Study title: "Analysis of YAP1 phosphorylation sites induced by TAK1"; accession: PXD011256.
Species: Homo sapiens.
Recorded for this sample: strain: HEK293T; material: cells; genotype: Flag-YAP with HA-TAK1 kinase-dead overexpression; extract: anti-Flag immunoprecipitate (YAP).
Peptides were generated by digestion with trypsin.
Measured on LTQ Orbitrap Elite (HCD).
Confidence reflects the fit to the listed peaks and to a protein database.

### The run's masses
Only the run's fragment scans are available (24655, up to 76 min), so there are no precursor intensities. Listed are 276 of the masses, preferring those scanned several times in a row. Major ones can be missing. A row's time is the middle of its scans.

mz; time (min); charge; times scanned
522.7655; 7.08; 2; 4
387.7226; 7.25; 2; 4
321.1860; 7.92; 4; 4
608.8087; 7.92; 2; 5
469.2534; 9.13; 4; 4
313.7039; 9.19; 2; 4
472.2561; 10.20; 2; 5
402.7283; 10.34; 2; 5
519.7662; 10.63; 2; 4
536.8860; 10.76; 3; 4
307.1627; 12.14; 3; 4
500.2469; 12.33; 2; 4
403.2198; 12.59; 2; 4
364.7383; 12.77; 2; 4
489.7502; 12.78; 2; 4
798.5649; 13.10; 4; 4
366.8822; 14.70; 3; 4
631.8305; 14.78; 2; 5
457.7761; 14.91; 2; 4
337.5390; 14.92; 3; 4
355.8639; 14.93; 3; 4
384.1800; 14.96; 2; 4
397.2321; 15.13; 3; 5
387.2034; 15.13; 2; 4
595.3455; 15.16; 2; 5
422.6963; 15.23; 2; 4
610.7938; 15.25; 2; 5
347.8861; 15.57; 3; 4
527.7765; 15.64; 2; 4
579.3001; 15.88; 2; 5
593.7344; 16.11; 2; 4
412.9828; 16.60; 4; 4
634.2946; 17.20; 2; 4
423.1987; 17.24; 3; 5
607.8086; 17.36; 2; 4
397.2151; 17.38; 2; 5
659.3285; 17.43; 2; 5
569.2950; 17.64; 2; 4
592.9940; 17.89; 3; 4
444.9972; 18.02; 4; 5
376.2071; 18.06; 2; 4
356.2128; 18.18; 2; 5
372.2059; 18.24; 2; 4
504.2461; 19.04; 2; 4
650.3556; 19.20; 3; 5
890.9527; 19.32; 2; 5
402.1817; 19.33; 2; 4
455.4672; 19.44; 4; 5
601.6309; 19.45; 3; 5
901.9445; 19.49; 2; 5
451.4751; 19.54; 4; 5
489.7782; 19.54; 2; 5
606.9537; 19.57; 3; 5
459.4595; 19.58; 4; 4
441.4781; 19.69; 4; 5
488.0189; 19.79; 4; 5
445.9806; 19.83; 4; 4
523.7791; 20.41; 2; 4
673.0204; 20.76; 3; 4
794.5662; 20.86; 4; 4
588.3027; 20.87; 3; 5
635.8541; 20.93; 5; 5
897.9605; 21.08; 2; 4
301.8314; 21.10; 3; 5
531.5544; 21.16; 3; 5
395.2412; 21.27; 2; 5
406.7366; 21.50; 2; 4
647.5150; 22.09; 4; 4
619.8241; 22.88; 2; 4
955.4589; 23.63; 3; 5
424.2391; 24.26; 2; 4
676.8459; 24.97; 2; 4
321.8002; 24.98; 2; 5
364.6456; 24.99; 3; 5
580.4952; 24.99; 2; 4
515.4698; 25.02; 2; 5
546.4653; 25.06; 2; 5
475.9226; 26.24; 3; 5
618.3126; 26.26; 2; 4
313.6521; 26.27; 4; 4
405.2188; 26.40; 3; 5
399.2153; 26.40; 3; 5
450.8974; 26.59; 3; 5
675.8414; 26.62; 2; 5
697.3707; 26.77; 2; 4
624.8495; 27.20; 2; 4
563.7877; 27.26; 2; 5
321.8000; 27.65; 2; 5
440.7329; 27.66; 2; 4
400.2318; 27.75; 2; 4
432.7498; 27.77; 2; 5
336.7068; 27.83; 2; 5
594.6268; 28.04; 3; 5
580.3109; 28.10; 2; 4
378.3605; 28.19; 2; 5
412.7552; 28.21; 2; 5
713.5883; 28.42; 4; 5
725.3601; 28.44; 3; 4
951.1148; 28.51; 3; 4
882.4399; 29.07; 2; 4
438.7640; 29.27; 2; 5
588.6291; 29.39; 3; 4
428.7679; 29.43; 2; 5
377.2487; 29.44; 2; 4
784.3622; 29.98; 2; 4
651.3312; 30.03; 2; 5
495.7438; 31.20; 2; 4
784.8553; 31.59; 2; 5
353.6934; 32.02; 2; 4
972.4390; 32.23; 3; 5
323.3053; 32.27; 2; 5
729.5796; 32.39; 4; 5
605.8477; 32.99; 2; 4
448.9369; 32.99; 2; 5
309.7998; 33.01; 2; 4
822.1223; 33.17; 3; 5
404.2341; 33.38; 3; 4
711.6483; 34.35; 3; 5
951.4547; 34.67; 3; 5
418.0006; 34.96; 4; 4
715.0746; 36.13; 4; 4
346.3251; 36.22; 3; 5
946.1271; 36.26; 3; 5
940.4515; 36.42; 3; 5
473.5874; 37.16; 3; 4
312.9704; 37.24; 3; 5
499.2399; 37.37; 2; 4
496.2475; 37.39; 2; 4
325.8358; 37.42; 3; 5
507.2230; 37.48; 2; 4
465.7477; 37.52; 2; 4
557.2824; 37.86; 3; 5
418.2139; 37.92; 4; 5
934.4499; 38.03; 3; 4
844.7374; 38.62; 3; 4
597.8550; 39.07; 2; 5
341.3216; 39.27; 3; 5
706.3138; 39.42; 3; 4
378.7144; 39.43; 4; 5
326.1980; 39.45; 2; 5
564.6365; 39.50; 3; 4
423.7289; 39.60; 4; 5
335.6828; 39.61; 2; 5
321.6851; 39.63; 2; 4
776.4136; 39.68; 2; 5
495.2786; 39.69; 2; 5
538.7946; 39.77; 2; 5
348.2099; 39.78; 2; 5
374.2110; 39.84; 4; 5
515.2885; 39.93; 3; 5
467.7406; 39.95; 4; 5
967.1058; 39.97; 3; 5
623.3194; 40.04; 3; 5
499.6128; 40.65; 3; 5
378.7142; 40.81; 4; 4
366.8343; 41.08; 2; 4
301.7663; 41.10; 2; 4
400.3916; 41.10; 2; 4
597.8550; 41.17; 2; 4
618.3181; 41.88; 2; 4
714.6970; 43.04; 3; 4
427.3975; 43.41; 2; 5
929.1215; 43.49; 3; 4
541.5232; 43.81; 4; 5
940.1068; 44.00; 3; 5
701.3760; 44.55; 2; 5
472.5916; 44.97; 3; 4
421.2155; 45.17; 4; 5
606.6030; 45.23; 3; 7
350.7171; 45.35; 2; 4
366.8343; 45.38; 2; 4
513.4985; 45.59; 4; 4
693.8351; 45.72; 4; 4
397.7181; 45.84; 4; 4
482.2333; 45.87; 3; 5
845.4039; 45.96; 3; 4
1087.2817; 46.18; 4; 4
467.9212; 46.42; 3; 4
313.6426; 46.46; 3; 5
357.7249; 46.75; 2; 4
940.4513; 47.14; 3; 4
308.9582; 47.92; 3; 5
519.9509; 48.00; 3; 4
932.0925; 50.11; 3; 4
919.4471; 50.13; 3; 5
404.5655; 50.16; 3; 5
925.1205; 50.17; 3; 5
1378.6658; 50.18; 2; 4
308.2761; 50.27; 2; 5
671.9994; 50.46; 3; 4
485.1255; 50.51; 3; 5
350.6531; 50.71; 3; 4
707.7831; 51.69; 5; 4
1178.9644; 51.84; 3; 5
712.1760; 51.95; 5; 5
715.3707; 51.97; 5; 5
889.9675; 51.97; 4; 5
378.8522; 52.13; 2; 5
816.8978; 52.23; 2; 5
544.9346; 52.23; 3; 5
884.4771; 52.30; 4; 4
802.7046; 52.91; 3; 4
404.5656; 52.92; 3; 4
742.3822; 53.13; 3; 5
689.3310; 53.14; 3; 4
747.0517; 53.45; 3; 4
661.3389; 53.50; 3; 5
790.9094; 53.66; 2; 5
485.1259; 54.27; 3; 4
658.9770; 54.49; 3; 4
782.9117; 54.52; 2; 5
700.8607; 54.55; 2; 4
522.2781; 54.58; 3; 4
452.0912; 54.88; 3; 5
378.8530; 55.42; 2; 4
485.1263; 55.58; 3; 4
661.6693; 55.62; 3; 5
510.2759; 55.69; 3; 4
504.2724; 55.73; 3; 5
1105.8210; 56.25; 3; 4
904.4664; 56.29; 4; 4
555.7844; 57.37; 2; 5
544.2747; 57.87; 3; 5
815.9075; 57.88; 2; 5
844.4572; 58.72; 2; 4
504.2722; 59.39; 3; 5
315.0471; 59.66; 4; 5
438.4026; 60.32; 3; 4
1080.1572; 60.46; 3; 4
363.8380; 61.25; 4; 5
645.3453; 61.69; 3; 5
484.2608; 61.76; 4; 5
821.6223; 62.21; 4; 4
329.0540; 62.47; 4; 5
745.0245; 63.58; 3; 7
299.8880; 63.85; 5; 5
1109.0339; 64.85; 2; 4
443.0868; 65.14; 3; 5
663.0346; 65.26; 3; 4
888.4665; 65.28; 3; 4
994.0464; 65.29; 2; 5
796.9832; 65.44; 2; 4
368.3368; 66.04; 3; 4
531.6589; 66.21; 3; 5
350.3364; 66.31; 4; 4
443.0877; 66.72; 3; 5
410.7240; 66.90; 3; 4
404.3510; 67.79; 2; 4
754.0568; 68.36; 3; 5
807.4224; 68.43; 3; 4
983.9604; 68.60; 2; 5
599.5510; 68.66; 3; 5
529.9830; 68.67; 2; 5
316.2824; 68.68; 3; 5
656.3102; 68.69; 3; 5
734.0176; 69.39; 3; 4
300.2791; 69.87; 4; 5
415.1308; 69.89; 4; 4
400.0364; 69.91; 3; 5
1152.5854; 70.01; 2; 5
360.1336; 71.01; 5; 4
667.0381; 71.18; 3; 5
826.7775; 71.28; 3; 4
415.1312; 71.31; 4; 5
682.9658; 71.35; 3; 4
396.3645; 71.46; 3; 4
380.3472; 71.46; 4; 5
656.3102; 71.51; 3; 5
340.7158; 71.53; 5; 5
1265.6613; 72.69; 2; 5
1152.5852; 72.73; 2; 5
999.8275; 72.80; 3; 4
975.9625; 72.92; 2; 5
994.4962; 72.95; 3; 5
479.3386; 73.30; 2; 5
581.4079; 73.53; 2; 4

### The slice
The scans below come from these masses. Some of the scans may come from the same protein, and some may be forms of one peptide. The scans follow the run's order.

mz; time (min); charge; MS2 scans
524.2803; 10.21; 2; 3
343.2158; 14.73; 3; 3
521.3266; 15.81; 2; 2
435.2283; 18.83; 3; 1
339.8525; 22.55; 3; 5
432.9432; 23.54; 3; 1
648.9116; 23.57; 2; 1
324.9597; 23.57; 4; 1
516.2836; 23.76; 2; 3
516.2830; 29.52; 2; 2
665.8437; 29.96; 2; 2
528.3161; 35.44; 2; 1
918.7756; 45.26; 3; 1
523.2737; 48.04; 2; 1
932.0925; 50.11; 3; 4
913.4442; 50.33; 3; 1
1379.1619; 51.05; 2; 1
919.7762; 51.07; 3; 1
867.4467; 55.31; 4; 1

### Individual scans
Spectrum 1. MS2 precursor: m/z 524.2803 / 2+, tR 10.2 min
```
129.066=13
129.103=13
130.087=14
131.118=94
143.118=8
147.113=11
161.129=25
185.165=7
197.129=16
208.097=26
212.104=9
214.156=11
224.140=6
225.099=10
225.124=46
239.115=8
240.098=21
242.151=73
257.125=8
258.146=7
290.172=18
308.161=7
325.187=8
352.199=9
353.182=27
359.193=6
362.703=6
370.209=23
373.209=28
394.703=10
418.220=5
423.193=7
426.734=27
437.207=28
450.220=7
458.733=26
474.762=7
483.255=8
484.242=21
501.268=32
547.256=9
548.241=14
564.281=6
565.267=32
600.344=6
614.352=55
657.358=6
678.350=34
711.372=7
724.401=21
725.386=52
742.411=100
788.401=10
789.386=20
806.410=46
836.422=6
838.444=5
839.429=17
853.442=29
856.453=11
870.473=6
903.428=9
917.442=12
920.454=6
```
Best match: LQQLQM[+15.9949]E[+14.0157]K
Estimated probability: 90%
From: Transcriptional coactivator YAP1 (YAP1, P46937)
Identified fragments: 742.411 y6-64; 242.151 b2; 614.352 y5-64; 225.124 b2-17; 806.410 y6; 678.350 y5; 501.268 y4-64; 565.267 y4; 373.209 y3-64; 437.207 y3; 353.182 b3-17; 458.733 y7-18^2; 370.209 b3; 789.386 y6-17; 290.172 y2; 548.241 y4-17; 130.087 y1-17; 129.103 y1-18; 917.442 y7-17; 214.156 a2; 147.113 y1; 788.401 y6-18; 394.703 y6-18^2; 352.199 b3-18; 547.256 y4-18; 224.140 b2-18; 870.473 y7-64

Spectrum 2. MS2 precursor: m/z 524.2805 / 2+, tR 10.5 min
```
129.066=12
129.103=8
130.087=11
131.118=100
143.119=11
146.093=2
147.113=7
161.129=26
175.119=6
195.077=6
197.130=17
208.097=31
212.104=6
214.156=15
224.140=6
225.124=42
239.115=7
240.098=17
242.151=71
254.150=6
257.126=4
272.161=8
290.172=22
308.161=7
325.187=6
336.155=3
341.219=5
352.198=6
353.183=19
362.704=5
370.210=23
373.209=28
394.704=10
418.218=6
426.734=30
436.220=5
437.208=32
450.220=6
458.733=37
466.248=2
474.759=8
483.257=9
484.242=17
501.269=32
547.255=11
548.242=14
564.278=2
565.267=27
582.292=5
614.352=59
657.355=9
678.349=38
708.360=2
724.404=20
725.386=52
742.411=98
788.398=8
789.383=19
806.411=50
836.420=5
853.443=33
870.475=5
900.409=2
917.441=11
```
The same precursor as scan 1 and at about the same time. The peaks in common include scan 1's b2, b3, y1, y2, y3, y4, y5 and y6.
Best match: LQQLQM[+15.9949]E[+14.0157]K
Estimated probability: 90%
From: Transcriptional coactivator YAP1 (YAP1, P46937)
Identified fragments: 742.411 y6-64; 242.151 b2; 614.352 y5-64; 806.411 y6; 225.124 b2-17; 678.349 y5; 458.733 y7-18^2; 501.269 y4-64; 437.208 y3; 373.209 y3-64; 565.267 y4; 370.210 b3; 290.172 y2; 789.383 y6-17; 353.183 b3-17; 214.156 a2; 548.242 y4-17; 917.441 y7-17; 547.255 y4-18; 130.087 y1-17; 394.704 y6-18^2; 272.161 y2-18; 129.103 y1-18; 788.398 y6-18; 147.113 y1; 352.198 b3-18; 224.140 b2-18; 870.475 y7-64; 257.126 int(QQ)

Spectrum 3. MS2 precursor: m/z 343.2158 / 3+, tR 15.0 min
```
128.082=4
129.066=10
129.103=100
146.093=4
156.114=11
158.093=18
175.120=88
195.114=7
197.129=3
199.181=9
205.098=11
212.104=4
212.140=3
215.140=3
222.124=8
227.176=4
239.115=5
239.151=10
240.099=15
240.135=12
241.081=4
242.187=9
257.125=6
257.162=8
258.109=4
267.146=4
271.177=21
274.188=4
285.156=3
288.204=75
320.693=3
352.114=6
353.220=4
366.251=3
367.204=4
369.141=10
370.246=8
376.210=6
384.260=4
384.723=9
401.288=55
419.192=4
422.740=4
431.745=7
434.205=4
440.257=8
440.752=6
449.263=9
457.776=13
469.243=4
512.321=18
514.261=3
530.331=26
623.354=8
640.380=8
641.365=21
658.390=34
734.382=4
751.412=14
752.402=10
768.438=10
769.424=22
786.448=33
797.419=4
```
Best match: LKQQELLR
Estimated probability: 99%
From: Transcriptional coactivator YAP1 (YAP1, P46937)
Identified fragments: 175.120 y1; 288.204 y2; 401.288 y3; 658.390 y5; 786.448 y6; 530.331 y4; 769.424 y6-17; 271.177 y2-17; 641.365 y5-17; 512.321 y4-18; 158.093 y1-17; 240.099 int(QE-18); 457.776 y7^2; 768.438 y6-18; 449.263 y7-17^2; 199.181 int(LL-28); 384.723 y6-18^2; 242.187 b2; 370.246 b3; 257.162 int(KQ); 640.380 y5-18; 257.125 int(QQ); 227.176 int(LL); 384.260 y3-17; 258.109 int(QE); 353.220 b3-17; 320.693 y5-18^2; 514.261 int(KQQE)

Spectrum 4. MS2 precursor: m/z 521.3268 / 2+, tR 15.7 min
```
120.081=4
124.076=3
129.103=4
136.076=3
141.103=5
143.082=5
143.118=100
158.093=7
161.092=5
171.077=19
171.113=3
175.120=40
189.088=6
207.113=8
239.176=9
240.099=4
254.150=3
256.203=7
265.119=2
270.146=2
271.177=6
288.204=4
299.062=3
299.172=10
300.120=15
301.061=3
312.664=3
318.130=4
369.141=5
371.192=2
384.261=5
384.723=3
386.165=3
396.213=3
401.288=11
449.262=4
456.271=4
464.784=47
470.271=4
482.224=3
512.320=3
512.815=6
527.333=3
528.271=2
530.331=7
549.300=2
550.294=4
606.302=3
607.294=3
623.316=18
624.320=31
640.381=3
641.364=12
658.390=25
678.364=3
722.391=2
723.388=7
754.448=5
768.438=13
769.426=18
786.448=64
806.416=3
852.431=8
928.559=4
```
Compared with scan 3, this peptide measures about 14.01 Da heavier. Shared peaks include that scan's y1, y2, y3, y4, y5 and y6. Moved by the same mass, divided by the ion's charge: that scan's b2 to 256.203, b3 to 384.261, y7^2 to 464.784.
Best match: LK[+14.0157]QQELLR
Estimated probability: 90%
From: Transcriptional coactivator YAP1 (YAP1, P46937)
Identified fragments: 786.448 y6; 464.784 y7^2; 175.120 y1; 658.390 y5; 769.426 y6-17; 768.438 y6-18; 641.364 b5; 401.288 y3; 239.176 b2-17; 530.331 y4; 256.203 b2; 158.093 y1-17; 512.815 p-17^2; 271.177 y2-17; 754.448 b6; 384.261 b3; 288.204 y2; 456.271 y7-17^2; 928.559 y7; 384.723 y6-18^2; 512.320 b4; 640.381 y5-18; 386.165 int(QQE); 371.192 int(QEL)

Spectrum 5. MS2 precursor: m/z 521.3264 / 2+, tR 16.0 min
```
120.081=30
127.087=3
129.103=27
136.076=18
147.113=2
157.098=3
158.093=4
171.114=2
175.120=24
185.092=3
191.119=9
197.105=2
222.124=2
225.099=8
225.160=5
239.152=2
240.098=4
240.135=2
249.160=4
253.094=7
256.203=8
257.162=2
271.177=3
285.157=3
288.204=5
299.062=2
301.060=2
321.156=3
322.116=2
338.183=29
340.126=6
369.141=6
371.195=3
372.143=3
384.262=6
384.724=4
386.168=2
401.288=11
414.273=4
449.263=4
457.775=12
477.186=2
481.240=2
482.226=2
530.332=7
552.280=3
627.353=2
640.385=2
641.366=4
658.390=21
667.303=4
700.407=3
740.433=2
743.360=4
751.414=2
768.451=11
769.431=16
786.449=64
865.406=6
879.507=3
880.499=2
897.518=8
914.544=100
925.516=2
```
Same neutral mass and time as scan 4, whose b2, b3, b5, y2, y3, y4, y5 and y6 recur. So it is probably the same peptide, although on its own this scan gives no match.
Best match: none found

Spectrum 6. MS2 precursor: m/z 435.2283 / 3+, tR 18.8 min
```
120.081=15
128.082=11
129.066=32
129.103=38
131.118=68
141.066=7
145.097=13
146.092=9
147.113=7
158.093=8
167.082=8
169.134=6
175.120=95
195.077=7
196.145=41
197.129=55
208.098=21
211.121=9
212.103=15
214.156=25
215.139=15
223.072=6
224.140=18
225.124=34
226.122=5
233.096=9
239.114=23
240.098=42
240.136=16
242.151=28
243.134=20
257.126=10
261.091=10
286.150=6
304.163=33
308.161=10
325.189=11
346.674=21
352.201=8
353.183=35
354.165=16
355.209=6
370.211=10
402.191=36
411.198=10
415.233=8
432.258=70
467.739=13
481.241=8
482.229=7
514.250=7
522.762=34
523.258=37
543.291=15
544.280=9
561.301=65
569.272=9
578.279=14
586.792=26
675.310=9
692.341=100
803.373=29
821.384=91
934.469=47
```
Compared with scan 2, the neutral mass is about 256.12 Da heavier. Shared peaks include that scan's b2 and b3. Moved by the same mass: scan 2's y4 to 821.384 (y6 here), y5 to 934.469 (y7 here).
Best match: LQQLQ[+0.9840]MEKER
Estimated probability: 99%
From: Transcriptional coactivator YAP1 (YAP1, P46937)
Identified fragments: 692.341 y5; 175.120 y1; 821.384 y6; 432.258 y3; 561.301 y4; 934.469 y7; 523.258 y8-17^2; 402.191 y6-18^2; 353.183 b3-17; 225.124 b2-17; 522.762 y8-18^2; 304.163 y2; 803.373 y6-18; 242.151 b2; 586.792 y9-18^2; 214.156 a2; 346.674 y5^2; 243.134 int(LQ[+0.9840]); 224.140 b2-18; 543.291 y4-18; 215.139 int(LQ[+0.9840]-28); 467.739 y7^2; 261.091 int(Q[+0.9840]M); 257.126 int(QQ); 411.198 y6^2; 370.211 b3; 233.096 int(Q[+0.9840]M-28); 675.310 y5-17; 415.233 y3-17; 158.093 y1-17; 352.201 b3-18; 286.150 y2-18

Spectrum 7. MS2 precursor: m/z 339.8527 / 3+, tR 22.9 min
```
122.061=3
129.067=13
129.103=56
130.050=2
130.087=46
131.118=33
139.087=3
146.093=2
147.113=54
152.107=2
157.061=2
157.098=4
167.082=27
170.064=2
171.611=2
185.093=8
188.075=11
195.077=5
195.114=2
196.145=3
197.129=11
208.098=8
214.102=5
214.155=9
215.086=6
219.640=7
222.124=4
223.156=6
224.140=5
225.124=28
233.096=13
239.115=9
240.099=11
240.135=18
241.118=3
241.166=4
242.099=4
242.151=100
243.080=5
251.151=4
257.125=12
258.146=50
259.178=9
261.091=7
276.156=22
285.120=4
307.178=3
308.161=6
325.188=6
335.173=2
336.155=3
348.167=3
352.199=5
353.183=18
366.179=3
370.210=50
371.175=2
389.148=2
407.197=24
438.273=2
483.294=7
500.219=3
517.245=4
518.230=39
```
Compared with scan 1, the neutral mass is about 30.01 Da lighter. Recurring here: scan 1's b2, b3 and y1. Shifted by that mass: that scan's y3 to 407.197.
Best match: LQQLQMEK
Estimated probability: 99%
From: Transcriptional coactivator YAP1 (YAP1, P46937)
Identified fragments: 242.151 b2; 129.103 y1-18; 147.113 y1; 370.210 b3; 258.146 y2-18; 130.087 y1-17; 518.230 y4-17; 225.124 b2-17; 407.197 y3; 276.156 y2; 353.183 b3-17; 233.096 int(ME-28); 257.125 int(QQ); 214.155 a2; 261.091 int(ME); 483.294 b4; 352.199 b3-18; 243.080 int(ME-18); 224.140 b2-18; 517.245 y4-18; 389.148 int(QME)

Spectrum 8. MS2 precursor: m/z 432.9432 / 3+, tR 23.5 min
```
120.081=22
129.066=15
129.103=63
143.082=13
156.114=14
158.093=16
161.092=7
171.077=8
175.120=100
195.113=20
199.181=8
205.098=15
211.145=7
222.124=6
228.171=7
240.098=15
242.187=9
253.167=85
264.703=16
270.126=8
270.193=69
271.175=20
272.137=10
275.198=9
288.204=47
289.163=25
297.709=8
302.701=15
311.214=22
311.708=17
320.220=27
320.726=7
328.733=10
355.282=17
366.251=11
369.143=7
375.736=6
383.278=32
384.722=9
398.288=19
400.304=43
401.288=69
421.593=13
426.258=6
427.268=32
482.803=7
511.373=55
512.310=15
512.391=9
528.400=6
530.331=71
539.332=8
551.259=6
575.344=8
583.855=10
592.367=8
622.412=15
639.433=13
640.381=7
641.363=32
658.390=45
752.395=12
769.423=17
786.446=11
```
Relative to scan 3, the neutral mass is about 269.18 Da heavier. Shared peaks include scan 3's y1, y2, y3, y4, y5 and y6. Shifted by that mass, divided by the ion's charge: scan 3's b2 to 511.373 (b4 here), b3 to 639.433 (b5 here), y7^2 to 592.367 (y9^2 here).
Best match: LRLKQQELLR
Estimated probability: 99%
From: Transcriptional coactivator YAP1 (YAP1, P46937)
Identified fragments: 175.120 y1; 253.167 b2-17; 530.331 y4; 270.193 b2; 401.288 y3; 511.373 b4; 288.204 y2; 658.390 y5; 641.363 y5-17; 427.268 p-17^3; 383.278 b3; 320.220 b5^2; 311.214 b5-18^2; 271.175 y2-17; 398.288 int(RLK); 355.282 a3; 769.423 y6-17; 311.708 b5-17^2; 158.093 y1-17; 622.412 b5-17; 639.433 b5; 786.446 y6; 366.251 b3-17; 583.855 y9-17^2; 384.722 y6-18^2; 242.187 int(LK); 592.367 y9^2; 640.381 y5-18; 375.736 b6-17^2

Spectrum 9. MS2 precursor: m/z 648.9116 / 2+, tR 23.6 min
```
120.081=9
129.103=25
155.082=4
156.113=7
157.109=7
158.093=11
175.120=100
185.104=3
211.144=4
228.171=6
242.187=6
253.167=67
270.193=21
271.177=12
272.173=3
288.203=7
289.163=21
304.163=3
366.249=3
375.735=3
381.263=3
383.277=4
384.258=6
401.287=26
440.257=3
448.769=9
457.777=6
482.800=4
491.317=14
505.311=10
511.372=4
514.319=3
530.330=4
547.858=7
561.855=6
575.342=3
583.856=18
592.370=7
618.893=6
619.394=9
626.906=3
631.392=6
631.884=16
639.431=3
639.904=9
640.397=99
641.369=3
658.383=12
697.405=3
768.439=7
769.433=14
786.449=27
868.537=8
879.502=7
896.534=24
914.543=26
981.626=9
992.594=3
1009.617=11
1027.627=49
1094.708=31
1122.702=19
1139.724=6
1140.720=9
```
Same neutral mass as scan 8, in a different charge state and at about the same time. Shared peaks include that scan's b5, y1, y2, y3, y4, y5, y6 and y9^2.
Best match: LRLKQQELLR
Estimated probability: 99%
From: Transcriptional coactivator YAP1 (YAP1, P46937)
Identified fragments: 175.120 y1; 640.397 p-17^2; 253.167 b2-17; 1027.627 y8; 1094.708 a9; 786.449 y6; 401.287 y3; 914.543 y7; 896.534 b7; 270.193 b2; 1122.702 b9; 583.856 y9-17^2; 271.177 y2-17; 658.383 y5; 1009.617 b8; 158.093 y1-17; 505.311 b8^2; 639.904 p-18^2; 981.626 a8; 448.769 b7^2; 868.537 a7; 288.203 y2; 879.502 b7-17; 768.439 y6-18; 592.370 y9^2; 157.109 y1-18; 561.855 b9^2; 384.258 y3-17; 242.187 int(LK); 457.777 y7^2; 530.330 y4; 511.372 b4; 383.277 b3; 514.319 y8^2; 375.735 b6-17^2; 366.249 b3-17; 641.369 y5-17; 992.594 b8-17; 639.431 b5; 440.257 b7-17^2

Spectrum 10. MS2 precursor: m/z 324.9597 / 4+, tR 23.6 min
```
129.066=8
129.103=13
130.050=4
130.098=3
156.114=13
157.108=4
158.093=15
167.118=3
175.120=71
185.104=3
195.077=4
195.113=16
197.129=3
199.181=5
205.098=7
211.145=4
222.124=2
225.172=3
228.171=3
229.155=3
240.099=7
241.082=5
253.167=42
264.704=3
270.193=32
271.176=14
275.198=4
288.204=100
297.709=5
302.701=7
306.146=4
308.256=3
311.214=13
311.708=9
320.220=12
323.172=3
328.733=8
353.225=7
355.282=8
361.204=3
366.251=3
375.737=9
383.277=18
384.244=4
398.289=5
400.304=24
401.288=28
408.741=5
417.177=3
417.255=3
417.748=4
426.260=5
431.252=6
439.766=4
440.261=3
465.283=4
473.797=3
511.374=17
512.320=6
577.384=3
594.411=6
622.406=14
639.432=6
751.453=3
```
The same neutral mass as scan 9, in a different charge state and at about the same time. The peaks in common include scan 9's b2, b3, b4, b5, y1, y2 and y3.
Best match: LRLKQQELLR
Estimated probability: 99%
From: Transcriptional coactivator YAP1 (YAP1, P46937)
Identified fragments: 288.204 y2; 175.120 y1; 253.167 b2-17; 270.193 b2; 401.288 y3; 383.277 b3; 511.374 b4; 158.093 y1-17; 271.176 y2-17; 622.406 b5-17; 311.214 b5-18^2; 320.220 b5^2; 311.708 b5-17^2; 375.737 b6-17^2; 355.282 a3; 639.432 b5; 512.320 y4-18; 398.289 int(RLK); 439.766 b7-18^2; 157.108 y1-18; 366.251 b3-17; 440.261 b7-17^2

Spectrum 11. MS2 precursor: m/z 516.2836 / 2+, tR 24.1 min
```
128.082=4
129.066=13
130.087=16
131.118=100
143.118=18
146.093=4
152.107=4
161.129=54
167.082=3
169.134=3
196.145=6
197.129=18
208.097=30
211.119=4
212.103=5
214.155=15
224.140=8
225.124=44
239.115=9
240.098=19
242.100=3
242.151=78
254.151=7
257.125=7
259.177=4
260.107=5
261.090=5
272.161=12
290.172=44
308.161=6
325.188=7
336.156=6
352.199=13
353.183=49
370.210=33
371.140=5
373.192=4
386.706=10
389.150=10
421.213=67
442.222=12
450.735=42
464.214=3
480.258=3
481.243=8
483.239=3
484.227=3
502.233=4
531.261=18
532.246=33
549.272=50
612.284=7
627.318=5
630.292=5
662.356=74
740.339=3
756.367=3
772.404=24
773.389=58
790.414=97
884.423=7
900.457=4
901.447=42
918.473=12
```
Compared with scan 7, the neutral mass is about 14.02 Da heavier. Shared peaks include scan 7's b2 and b3. Shifted by that mass: that scan's y1 to 161.129, y2 to 290.172, y3 to 421.213.
Best match: LQQLQMEK[+14.0157]
Estimated probability: 80%
Competing matches: LQQLQME[+14.0157]K 5%
From: Transcriptional coactivator YAP1 (YAP1, P46937)
Identified fragments under the best match: 790.414 y6; 242.151 b2; 662.356 y5; 421.213 y3; 773.389 y6-17; 161.129 y1; 549.272 y4; 353.183 b3-17; 225.124 b2-17; 290.172 y2; 450.735 y7-18^2; 901.447 y7-17; 532.246 y4-17; 370.210 b3; 772.404 y6-18; 531.261 y4-18; 143.118 y1-18; 214.155 a2; 352.199 b3-18; 272.161 y2-18; 918.473 y7; 386.706 y6-18^2; 389.150 int(QME); 224.140 b2-18; 257.125 int(QQ); 371.140 int(QME-18); 260.107 int(QM); 261.090 int(ME); 502.233 int(LQME); 900.457 y7-18; 373.192 int(LQM)

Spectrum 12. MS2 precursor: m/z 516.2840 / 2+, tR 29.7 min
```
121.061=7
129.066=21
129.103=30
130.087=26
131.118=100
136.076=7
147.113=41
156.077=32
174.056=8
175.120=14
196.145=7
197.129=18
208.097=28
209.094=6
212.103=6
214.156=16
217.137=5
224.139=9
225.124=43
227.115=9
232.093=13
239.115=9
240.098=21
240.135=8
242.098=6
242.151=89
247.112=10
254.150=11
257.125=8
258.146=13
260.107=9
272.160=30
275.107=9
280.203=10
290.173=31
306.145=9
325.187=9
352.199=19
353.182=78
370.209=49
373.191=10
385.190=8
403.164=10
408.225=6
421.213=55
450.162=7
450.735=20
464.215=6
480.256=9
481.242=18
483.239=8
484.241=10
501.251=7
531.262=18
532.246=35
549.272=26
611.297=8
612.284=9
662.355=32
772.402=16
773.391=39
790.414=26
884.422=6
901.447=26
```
Against scan 7, this peptide measures about 14.02 Da heavier. Shared peaks include scan 7's b2, b3 and y1. Shifted by that mass: that scan's y2 to 290.173, y3 to 421.213.
Best match: LQQLQME[+14.0157]K
Estimated probability: 90%
From: Transcriptional coactivator YAP1 (YAP1, P46937)
Identified fragments: 242.151 b2; 353.182 b3-17; 421.213 y3; 370.209 b3; 225.124 b2-17; 147.113 y1; 773.391 y6-17; 532.246 y4-17; 662.355 y5; 290.173 y2; 129.103 y1-18; 272.160 y2-18; 549.272 y4; 901.447 y7-17; 130.087 y1-17; 790.414 y6; 450.735 y7-18^2; 352.199 b3-18; 531.262 y4-18; 772.402 y6-18; 214.156 a2; 247.112 int(ME[+14.0157]-28); 403.164 int(QME[+14.0157]); 373.191 int(LQM); 224.139 b2-18; 275.107 int(ME[+14.0157]); 260.107 int(QM); 257.125 int(QQ); 501.251 int(QLQM)

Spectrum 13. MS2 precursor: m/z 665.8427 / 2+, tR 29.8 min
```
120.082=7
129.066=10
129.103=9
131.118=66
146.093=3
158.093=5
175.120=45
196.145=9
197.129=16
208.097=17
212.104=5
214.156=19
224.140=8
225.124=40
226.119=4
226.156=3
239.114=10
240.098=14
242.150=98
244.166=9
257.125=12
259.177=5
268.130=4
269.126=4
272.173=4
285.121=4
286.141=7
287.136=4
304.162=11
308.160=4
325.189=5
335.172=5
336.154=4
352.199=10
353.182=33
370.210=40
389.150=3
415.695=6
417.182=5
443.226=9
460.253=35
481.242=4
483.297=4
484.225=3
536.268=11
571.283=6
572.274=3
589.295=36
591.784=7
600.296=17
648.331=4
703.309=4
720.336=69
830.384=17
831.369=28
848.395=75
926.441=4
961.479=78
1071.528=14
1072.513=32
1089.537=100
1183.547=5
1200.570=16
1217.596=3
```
Relative to scan 6, this peptide measures about 27.01 Da heavier. Recurring here: scan 6's b2, b3, y1 and y2. Moved by the same mass, divided by the ion's charge: scan 6's y6 to 848.395, y7 to 961.479, y7^2 to 481.242.
Best match: LQQLQMEK[+27.9949]ER
Estimated probability: 90%
From: Transcriptional coactivator YAP1 (YAP1, P46937)
Identified fragments: 1089.537 y8; 242.150 b2; 961.479 y7; 848.395 y6; 720.336 y5; 175.120 y1; 225.124 b2-17; 370.210 b3; 589.295 y4; 460.253 y3; 353.182 b3-17; 1072.513 y8-17; 831.369 y6-17; 214.156 a2; 830.384 y6-18; 600.296 y9-18^2; 1200.570 y9-17; 1071.528 y8-18; 257.125 int(QQ); 536.268 y8-18^2; 304.162 y2; 352.199 b3-18; 443.226 y3-17; 224.140 b2-18; 286.141 int(EK[+27.9949]); 571.283 y4-18; 415.695 y6-18^2; 417.182 int(MEK[+27.9949]); 158.093 y1-17; 287.136 y2-17; 268.130 int(EK[+27.9949]-18); 483.297 b4; 703.309 y5-17; 481.242 y7^2; 389.150 int(QME); 572.274 y4-17; 1217.596 y9

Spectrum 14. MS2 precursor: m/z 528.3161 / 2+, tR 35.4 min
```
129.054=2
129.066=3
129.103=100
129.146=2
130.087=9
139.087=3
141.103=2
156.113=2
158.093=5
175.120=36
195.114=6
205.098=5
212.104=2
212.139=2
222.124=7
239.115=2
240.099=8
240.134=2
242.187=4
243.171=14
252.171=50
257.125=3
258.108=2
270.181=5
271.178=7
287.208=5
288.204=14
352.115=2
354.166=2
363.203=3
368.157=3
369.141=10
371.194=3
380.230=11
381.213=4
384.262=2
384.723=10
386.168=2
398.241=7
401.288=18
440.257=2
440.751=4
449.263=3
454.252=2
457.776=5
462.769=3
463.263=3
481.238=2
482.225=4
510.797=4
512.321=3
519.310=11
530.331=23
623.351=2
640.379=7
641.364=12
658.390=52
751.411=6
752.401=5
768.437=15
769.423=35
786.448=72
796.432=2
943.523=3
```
Compared with scan 3, the neutral mass is about 27.99 Da heavier. Recurring here: scan 3's y1, y2, y3, y4, y5, y6 and y7^2. Moved by the same mass: that scan's b2 to 270.181, b3 to 398.241.
Best match: [+27.9949]-LKQQELLR
Estimated probability: 90%
From: Transcriptional coactivator YAP1 (YAP1, P46937)
Identified fragments: 786.448 y6; 658.390 y5; 252.171 b2-18; 175.120 y1; 769.423 y6-17; 530.331 y4; 401.288 y3; 288.204 y2; 641.364 y5-17; 380.230 b3-18; 519.310 p-18^2; 240.099 int(QE-18); 271.178 y2-17; 398.241 b3; 640.379 y5-18; 158.093 y1-17; 457.776 y7^2; 270.181 b2; 381.213 b3-17; 242.187 a2; 512.321 y4-18; 257.125 int(QQ); 449.263 y7-17^2; 371.194 int(QEL); 368.157 int(QQE-18); 258.108 int(QE); 384.262 y3-17; 386.168 int(QQE)

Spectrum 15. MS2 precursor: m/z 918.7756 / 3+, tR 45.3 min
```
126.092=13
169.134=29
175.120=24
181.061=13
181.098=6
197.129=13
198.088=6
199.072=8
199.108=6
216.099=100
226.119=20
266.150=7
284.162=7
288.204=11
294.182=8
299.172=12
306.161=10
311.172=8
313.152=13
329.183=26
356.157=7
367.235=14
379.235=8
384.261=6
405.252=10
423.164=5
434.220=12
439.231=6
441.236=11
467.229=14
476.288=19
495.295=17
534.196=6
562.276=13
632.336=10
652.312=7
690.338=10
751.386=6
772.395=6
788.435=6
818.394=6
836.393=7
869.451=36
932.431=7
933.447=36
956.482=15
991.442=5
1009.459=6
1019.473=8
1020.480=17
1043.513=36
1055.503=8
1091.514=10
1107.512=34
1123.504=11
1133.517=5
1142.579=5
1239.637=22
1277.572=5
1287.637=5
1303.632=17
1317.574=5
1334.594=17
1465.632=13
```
Best match: SQLPT[-18.0106]LEQDGGTQNPVSSPGM[+15.9949]SQELR
Estimated probability: 10%
Competing matches: SQLPTLEQD[-18.0106]GGTQNPVSSPGM[+15.9949]SQELR 10%; SQLPTLEQDGGT[-18.0106]QNPVSSPGM[+15.9949]SQELR 10%
From: Transcriptional coactivator YAP1 (YAP1, P46937), if the peptide is right
Identified fragments under the best match: 216.099 b2; 869.451 y8-64; 1043.513 y10-64; 933.447 y8; 1107.512 y10; 169.134 int(T[-18.0106]L-28); 329.183 b3; 175.120 y1; 1239.637 y12-64; 1020.480 y9; 1303.632 y12; 956.482 y9-64; 467.229 y8^2; 197.129 int(T[-18.0106]L); 288.204 y2; 632.336 y5; 1091.514 b11-17; 199.072 b2-17; 311.172 b3-18; 294.182 int(LPT[-18.0106]); 652.312 y12^2; 284.162 int(PVS); 836.393 y7; 266.150 int(PVS-18); 818.394 y7-18; 198.088 b2-18; 772.395 y7-64; 439.231 int(QNPV); 181.098 int(PT[-18.0106]); 1142.579 y11-64

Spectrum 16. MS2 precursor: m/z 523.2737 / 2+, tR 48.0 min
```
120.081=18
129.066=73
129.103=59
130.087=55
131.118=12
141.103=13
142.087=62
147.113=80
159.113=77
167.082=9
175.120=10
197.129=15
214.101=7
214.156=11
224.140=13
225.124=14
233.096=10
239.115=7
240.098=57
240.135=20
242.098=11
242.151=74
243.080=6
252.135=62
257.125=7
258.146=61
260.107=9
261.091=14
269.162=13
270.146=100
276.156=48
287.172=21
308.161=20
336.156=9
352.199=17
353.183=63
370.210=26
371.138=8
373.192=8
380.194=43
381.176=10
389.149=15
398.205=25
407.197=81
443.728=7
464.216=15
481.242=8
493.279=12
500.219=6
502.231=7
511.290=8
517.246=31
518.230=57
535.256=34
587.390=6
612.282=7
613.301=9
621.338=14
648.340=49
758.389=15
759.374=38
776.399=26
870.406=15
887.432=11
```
Relative to scan 7, this peptide measures about 28.00 Da heavier. The peaks in common include scan 7's y1, y2 and y3. Moved by the same mass: that scan's b2 to 270.146, b3 to 398.205, b4 to 511.290.
Best match: [+27.9949]-LQQLQMEK
Estimated probability: 90%
From: Transcriptional coactivator YAP1 (YAP1, P46937)
Identified fragments: 270.146 b2; 407.197 y3; 147.113 y1; 242.151 a2; 252.135 b2-18; 142.087 b1; 258.146 y2-18; 129.103 y1-18; 518.230 y4-17; 130.087 y1-17; 648.340 y5; 276.156 y2; 380.194 b3-18; 759.374 y6-17; 535.256 y4; 517.246 y4-18; 370.210 a3; 776.399 y6; 398.205 b3; 389.149 int(QME); 758.389 y6-18; 261.091 int(ME); 621.338 b5-18; 493.279 b4-18; 887.432 y7-17; 381.176 b3-17; 233.096 int(ME-28); 260.107 int(QM); 371.138 int(QME-18); 511.290 b4; 373.192 int(LQM); 502.231 int(LQME); 443.728 y7-18^2; 257.125 int(QQ); 243.080 int(ME-18)

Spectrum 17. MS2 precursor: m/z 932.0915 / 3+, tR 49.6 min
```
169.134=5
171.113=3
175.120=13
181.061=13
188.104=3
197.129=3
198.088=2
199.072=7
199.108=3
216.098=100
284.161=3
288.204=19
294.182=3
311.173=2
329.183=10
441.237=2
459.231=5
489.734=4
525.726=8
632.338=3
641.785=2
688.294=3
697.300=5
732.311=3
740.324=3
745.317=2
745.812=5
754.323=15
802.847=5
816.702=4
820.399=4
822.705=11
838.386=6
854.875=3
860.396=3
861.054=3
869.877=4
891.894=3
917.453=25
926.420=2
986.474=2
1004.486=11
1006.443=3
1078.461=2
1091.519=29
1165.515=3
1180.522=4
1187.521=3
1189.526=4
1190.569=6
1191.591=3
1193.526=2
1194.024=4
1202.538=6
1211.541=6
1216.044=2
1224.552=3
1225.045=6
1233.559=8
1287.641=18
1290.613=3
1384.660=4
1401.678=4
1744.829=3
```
Best match: SQLPTLEQDGGTQNPVSSPGMSQELR, carrying a calcium ion in place of two protons (+37.947 Da) at an undetermined site
Estimated probability: 90%
From: Transcriptional coactivator YAP1 (YAP1, P46937)
Identified fragments: 216.098 b2; 1091.519 y10; 917.453 y8; 288.204 y2; 1287.641 y12; 175.120 y1; 1004.486 y9; 822.705 y23^3; 329.183 b3; 1233.559 y23^2; 199.072 b2-17; 1225.045 y23-17^2; 169.134 int(PV-28); 459.231 y8^2; 820.399 y7; 1384.660 y13-17; 1401.678 y13; 188.104 a2; 860.396 y24^3; 199.108 int(PT); 632.338 y5; 1224.552 y23-18^2; 197.129 int(PV); 284.161 int(PVS); 1744.829 y17; 171.113 int(PT-28); 198.088 b2-18; 926.420 p-17^3; 986.474 y9-18; 441.237 int(PTLE); 311.173 b3-18

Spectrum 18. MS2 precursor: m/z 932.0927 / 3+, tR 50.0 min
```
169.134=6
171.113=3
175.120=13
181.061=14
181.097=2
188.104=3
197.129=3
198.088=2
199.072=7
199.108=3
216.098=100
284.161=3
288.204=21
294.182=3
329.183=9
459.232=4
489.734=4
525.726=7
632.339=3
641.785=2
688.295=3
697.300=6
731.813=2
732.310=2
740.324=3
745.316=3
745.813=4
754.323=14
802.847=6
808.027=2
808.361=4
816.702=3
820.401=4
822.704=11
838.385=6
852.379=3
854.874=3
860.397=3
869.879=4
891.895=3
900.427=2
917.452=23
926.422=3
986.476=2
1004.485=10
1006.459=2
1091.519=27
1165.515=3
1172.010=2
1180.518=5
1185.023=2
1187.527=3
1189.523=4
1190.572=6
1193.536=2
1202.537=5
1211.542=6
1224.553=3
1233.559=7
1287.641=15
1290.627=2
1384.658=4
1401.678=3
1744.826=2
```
Same precursor as scan 17 and at about the same time. A modification may sit on another residue here, which would move the fragments between the two sites. The peaks in common include that scan's y9, y10, y12, y13, y17, y23^2, y23^3 and y24^3.
Best match: SQLPTLEQDGGTQNPVSSPGMSQELR + a calcium ion in place of two protons (+37.947 Da) (site open)
Estimated probability: 90%
From: Transcriptional coactivator YAP1 (YAP1, P46937)
Identified fragments: 216.098 b2; 1091.519 y10; 917.452 y8; 288.204 y2; 1287.641 y12; 175.120 y1; 822.704 y23^3; 1004.485 y9; 329.183 b3; 199.072 b2-17; 1233.559 y23^2; 169.134 int(PV-28); 820.401 y7; 459.232 y8^2; 1384.658 y13-17; 197.129 int(PV); 860.397 y24^3; 1224.553 y23-18^2; 188.104 a2; 1401.678 y13; 926.422 p-17^3; 632.339 y5; 199.108 int(PT); 171.113 int(PT-28); 284.161 int(PVS); 181.097 int(PT-18); 198.088 b2-18; 900.427 y8-17; 986.476 y9-18; 1185.023 y22^2; 1744.826 y17

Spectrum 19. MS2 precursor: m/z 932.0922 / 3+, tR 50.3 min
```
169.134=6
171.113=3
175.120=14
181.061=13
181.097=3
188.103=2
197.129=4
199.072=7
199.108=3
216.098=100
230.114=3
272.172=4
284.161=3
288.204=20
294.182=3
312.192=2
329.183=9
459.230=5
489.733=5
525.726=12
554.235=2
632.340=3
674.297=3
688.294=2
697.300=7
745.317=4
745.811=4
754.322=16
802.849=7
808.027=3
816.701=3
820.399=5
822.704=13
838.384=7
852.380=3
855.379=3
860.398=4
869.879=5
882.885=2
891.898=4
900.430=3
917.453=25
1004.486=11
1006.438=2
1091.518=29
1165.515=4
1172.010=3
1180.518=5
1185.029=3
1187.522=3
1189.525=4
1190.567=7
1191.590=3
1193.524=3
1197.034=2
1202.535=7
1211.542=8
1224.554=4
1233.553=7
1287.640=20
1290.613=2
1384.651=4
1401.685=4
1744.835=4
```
Same precursor as scan 18 and at about the same time. Recurring here: that scan's y10, y12, y13, y17, y22^2, y23^2, y23^3 and y24^3.
Best match: SQLPTLEQDGGTQNPVSSPGMSQELR + a calcium ion in place of two protons (+37.947 Da) (site open)
Estimated probability: 90%
From: Transcriptional coactivator YAP1 (YAP1, P46937)
Identified fragments: 216.098 b2; 1091.518 y10; 917.453 y8; 288.204 y2; 1287.640 y12; 175.120 y1; 822.704 y23^3; 1004.486 y9; 329.183 b3; 1233.553 y23^2; 199.072 b2-17; 169.134 int(PV-28); 459.230 y8^2; 820.399 y7; 197.129 int(PV); 1384.651 y13-17; 1401.685 y13; 860.398 y24^3; 1224.554 y23-18^2; 1744.835 y17; 230.114 int(TQ); 199.108 int(PT); 632.340 y5; 294.182 int(LPT-18); 284.161 int(PVS); 1185.029 y22^2; 181.097 int(PT-18); 900.430 y8-17; 171.113 int(PT-28); 188.103 a2; 312.192 int(LPT)

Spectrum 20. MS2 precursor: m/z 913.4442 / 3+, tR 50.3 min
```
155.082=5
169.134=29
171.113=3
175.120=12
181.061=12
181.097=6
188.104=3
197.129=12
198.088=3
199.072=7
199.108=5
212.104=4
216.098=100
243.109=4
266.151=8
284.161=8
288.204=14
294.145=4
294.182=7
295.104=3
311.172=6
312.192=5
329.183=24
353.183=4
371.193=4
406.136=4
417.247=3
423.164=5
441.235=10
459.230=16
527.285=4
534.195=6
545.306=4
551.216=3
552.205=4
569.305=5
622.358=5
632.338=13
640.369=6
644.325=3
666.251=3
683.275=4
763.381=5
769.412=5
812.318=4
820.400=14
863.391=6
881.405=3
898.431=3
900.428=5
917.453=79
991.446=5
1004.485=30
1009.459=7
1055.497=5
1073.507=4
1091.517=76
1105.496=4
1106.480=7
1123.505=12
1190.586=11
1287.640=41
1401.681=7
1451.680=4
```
Best match: SQLPTLEQD[-18.0106]GGTQNPVSSPGMSQELR
Estimated probability: 45%
Competing matches: SQLPTLEQDGGT[-18.0106]QNPVSSPGMSQELR 40%
From: Transcriptional coactivator YAP1 (YAP1, P46937)
Identified fragments under the best match: 216.098 b2; 917.453 y8; 1091.517 y10; 1287.640 y12; 1004.485 y9; 169.134 int(PV-28); 329.183 b3; 459.230 y8^2; 288.204 y2; 820.400 y7; 632.338 y5; 175.120 y1; 197.129 int(PV); 1190.586 y11; 441.235 int(PTLE); 284.161 int(PVS); 266.151 int(PVS-18); 294.182 int(LPT-18); 199.072 b2-17; 1401.681 y13; 640.369 b6; 311.172 b3-18; 181.097 int(PT-18); 312.192 int(LPT); 199.108 int(PT); 622.358 b6-18; 763.381 y6; 900.428 y8-17; 769.412 b7; 155.082 int(PG); 1451.680 b14; 353.183 int(LEQ-18); 527.285 b5; 243.109 int(QN); 1073.507 y10-18; 545.306 y4; 212.104 int(NP); 371.193 int(LEQ); 171.113 int(PT-28); 644.325 y12^2; 417.247 y3; 198.088 b2-18; 188.104 a2

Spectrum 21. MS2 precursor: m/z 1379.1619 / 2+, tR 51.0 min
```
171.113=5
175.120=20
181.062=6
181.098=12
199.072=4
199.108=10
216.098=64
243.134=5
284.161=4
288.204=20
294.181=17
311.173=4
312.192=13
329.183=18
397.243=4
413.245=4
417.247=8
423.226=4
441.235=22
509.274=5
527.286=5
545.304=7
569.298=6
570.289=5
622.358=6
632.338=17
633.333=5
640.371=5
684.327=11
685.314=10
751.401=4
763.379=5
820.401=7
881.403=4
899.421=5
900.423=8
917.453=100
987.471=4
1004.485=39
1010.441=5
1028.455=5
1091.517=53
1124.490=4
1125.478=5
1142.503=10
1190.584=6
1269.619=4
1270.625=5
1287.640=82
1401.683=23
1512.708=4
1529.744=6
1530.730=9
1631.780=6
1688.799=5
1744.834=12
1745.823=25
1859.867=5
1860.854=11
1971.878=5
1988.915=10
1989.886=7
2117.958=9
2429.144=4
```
Relative to scan 17, this peptide measures about 36.94 Da lighter. Recurring here: scan 17's y2, y5, y7, y8, y9, y10, y12 and y13.
Best match: SQLPTLEQDGGTQ[+0.9840]NPVSSPGMSQELR
Estimated probability: 90%
From: Transcriptional coactivator YAP1 (YAP1, P46937)
Identified fragments: 917.453 y8; 1287.640 y12; 216.098 b2; 1091.517 y10; 1004.485 y9; 1745.823 y17; 1401.683 y13; 441.235 int(PTLE); 288.204 y2; 175.120 y1; 329.183 b3; 294.181 int(LPT-18); 632.338 y5; 312.192 int(LPT); 181.098 int(PT-18); 1860.854 y18; 684.327 int(PTLEQD); 1988.915 y19; 199.108 int(PT); 1530.730 y14; 2117.958 y20; 900.423 y8-17; 417.247 y3; 820.401 y7; 545.304 y4; 1190.584 y11; 1631.780 y15; 569.298 int(PTLEQ); 622.358 b6-18; 171.113 int(PT-28); 1270.625 y12-17; 1688.799 y16; 243.134 int(LE); 509.274 b5-18; 640.371 b6; 527.286 b5; 763.379 y6; 1971.878 y19-17; 1512.708 y14-18; 199.072 b2-17; 2429.144 y23; 1269.619 y12-18; 284.161 int(PVS); 311.173 b3-18; 751.401 b7-18

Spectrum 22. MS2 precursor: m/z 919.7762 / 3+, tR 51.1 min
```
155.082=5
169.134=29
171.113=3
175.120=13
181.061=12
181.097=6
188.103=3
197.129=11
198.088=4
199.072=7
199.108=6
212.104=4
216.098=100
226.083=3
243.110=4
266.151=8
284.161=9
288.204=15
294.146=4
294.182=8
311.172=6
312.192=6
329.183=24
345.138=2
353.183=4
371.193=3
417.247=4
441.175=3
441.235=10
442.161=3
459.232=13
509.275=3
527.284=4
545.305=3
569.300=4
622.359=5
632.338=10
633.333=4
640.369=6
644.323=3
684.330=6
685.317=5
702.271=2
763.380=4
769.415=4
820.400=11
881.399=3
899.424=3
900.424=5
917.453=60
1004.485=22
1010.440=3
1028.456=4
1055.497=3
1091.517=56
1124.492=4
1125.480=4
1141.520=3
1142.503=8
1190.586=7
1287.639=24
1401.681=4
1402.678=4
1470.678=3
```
Best match: SQLPTLEQDGGTQN[+0.9840]PVSSPGMSQELR
Estimated probability: 45%
Competing matches: SQLPTLEQDGGTQ[+0.9840]NPVSSPGMSQELR 25%; SQLPTLEQ[+0.9840]DGGTQNPVSSPGMSQELR 25%
From: Transcriptional coactivator YAP1 (YAP1, P46937)
Identified fragments under the best match: 216.098 b2; 917.453 y8; 1091.517 y10; 169.134 int(PV-28); 1287.639 y12; 329.183 b3; 1004.485 y9; 288.204 y2; 459.232 y8^2; 175.120 y1; 820.400 y7; 197.129 int(PV); 441.235 int(PTLE); 632.338 y5; 284.161 int(PVS); 266.151 int(PVS-18); 294.182 int(LPT-18); 1190.586 y11; 199.072 b2-17; 311.172 b3-18; 640.369 b6; 181.097 int(PT-18); 199.108 int(PT); 312.192 int(LPT); 900.424 y8-17; 155.082 int(PG); 622.359 b6-18; 198.088 b2-18; 763.380 y6; 353.183 int(LEQ-18); 769.415 b7; 1402.678 y13; 417.247 y3; 527.284 b5; 371.193 int(LEQ); 171.113 int(PT-28); 545.305 y4; 1470.678 b14; 509.275 b5-18; 644.323 y12^2; 188.103 a2; 345.138 int(TQN[+0.9840])

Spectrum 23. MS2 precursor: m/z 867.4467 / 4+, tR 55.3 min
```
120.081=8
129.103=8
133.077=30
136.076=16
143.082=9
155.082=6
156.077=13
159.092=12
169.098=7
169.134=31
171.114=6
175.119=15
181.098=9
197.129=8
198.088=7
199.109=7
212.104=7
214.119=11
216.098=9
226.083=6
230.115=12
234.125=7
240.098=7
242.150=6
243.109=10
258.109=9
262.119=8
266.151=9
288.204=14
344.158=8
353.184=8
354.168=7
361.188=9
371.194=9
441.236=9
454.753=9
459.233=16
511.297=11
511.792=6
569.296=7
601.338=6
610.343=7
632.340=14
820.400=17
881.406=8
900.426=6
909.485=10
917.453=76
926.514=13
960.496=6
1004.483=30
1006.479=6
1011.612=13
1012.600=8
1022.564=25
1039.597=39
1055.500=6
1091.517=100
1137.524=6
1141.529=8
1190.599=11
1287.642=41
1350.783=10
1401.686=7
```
Relative to scan 18, the neutral mass is about 672.50 Da heavier. Shared peaks include that scan's y5, y7, y8, y8^2, y9, y10, y12 and y13.
Best match: QELALRSQLPTLEQDGGTQNPVSSPGMSQELR
Estimated probability: 90%
From: Transcriptional coactivator YAP1 (YAP1, P46937)
Identified fragments: 1091.517 y10; 917.453 y8; 1287.642 y12; 1039.597 b9; 169.134 int(PV-28); 1004.483 y9; 1022.564 b9-17; 820.400 y7; 459.233 y8^2; 175.119 y1; 288.204 y2; 632.340 y5; 926.514 b8; 230.115 a2; 1190.599 y11; 511.297 b9-18^2; 909.485 b8-17; 243.109 int(QN); 1350.783 b12; 441.236 int(PTLE); 216.098 int(SQ); 258.109 b2; 181.098 int(PT-18); 454.753 b8-18^2; 371.194 b3; 197.129 int(PV); 344.158 int(TQN); 353.184 b3-18; 354.168 b3-17; 198.088 int(SQ-18); 610.343 b11-18^2; 199.109 int(PT); 240.098 b2-18; 1401.686 y13; 212.104 int(NP); 569.296 int(PTLEQ); 511.792 b9-17^2; 155.082 int(PG); 900.426 y8-17; 242.150 int(QL); 960.496 b18-18^2; 171.114 int(PT-28)

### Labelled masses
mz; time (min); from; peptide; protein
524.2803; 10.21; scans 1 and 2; LQQLQM[+15.9949]E[+14.0157]K; YAP1
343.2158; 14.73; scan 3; LKQQELLR; YAP1
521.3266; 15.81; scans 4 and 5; LK[+14.0157]QQELLR; YAP1
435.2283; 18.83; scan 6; LQQLQ[+0.9840]MEKER; YAP1
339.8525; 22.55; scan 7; LQQLQMEK; YAP1
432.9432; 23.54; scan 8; LRLKQQELLR; YAP1
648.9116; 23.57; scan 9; LRLKQQELLR; YAP1
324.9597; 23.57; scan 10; LRLKQQELLR; YAP1
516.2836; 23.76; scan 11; LQQLQMEK[+14.0157] (site uncertain); YAP1
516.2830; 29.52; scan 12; LQQLQME[+14.0157]K; YAP1
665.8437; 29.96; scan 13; LQQLQMEK[+27.9949]ER; YAP1
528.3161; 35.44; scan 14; [+27.9949]-LKQQELLR; YAP1
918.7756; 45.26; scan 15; SQLPT[-18.0106]LEQDGGTQNPVSSPGM[+15.9949]SQELR (only a guess); YAP1, if the peptide is right
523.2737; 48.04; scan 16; [+27.9949]-LQQLQMEK; YAP1
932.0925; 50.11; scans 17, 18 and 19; SQLPTLEQDGGTQNPVSSPGMSQELR with a calcium ion in place of two protons (+37.947 Da); the site is not settled; YAP1
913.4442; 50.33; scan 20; SQLPTLEQD[-18.0106]GGTQNPVSSPGMSQELR (site uncertain); YAP1
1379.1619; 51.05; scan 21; SQLPTLEQDGGTQ[+0.9840]NPVSSPGMSQELR; YAP1
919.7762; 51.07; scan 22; SQLPTLEQDGGTQN[+0.9840]PVSSPGMSQELR (site uncertain); YAP1
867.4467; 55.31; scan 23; QELALRSQLPTLEQDGGTQNPVSSPGMSQELR; YAP1

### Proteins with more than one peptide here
- Scans 1, 2, 3, 4, 6, 7, 8, 9, 10, 11, 12, 13, 14, 16, 17, 18, 19, 20, 21, 22 and 23: 6 peptides of Transcriptional coactivator YAP1 (YAP1, P46937). These scans cover residues 308-327 and 344-375 of its 504 residues. Scan 15 may belong here too.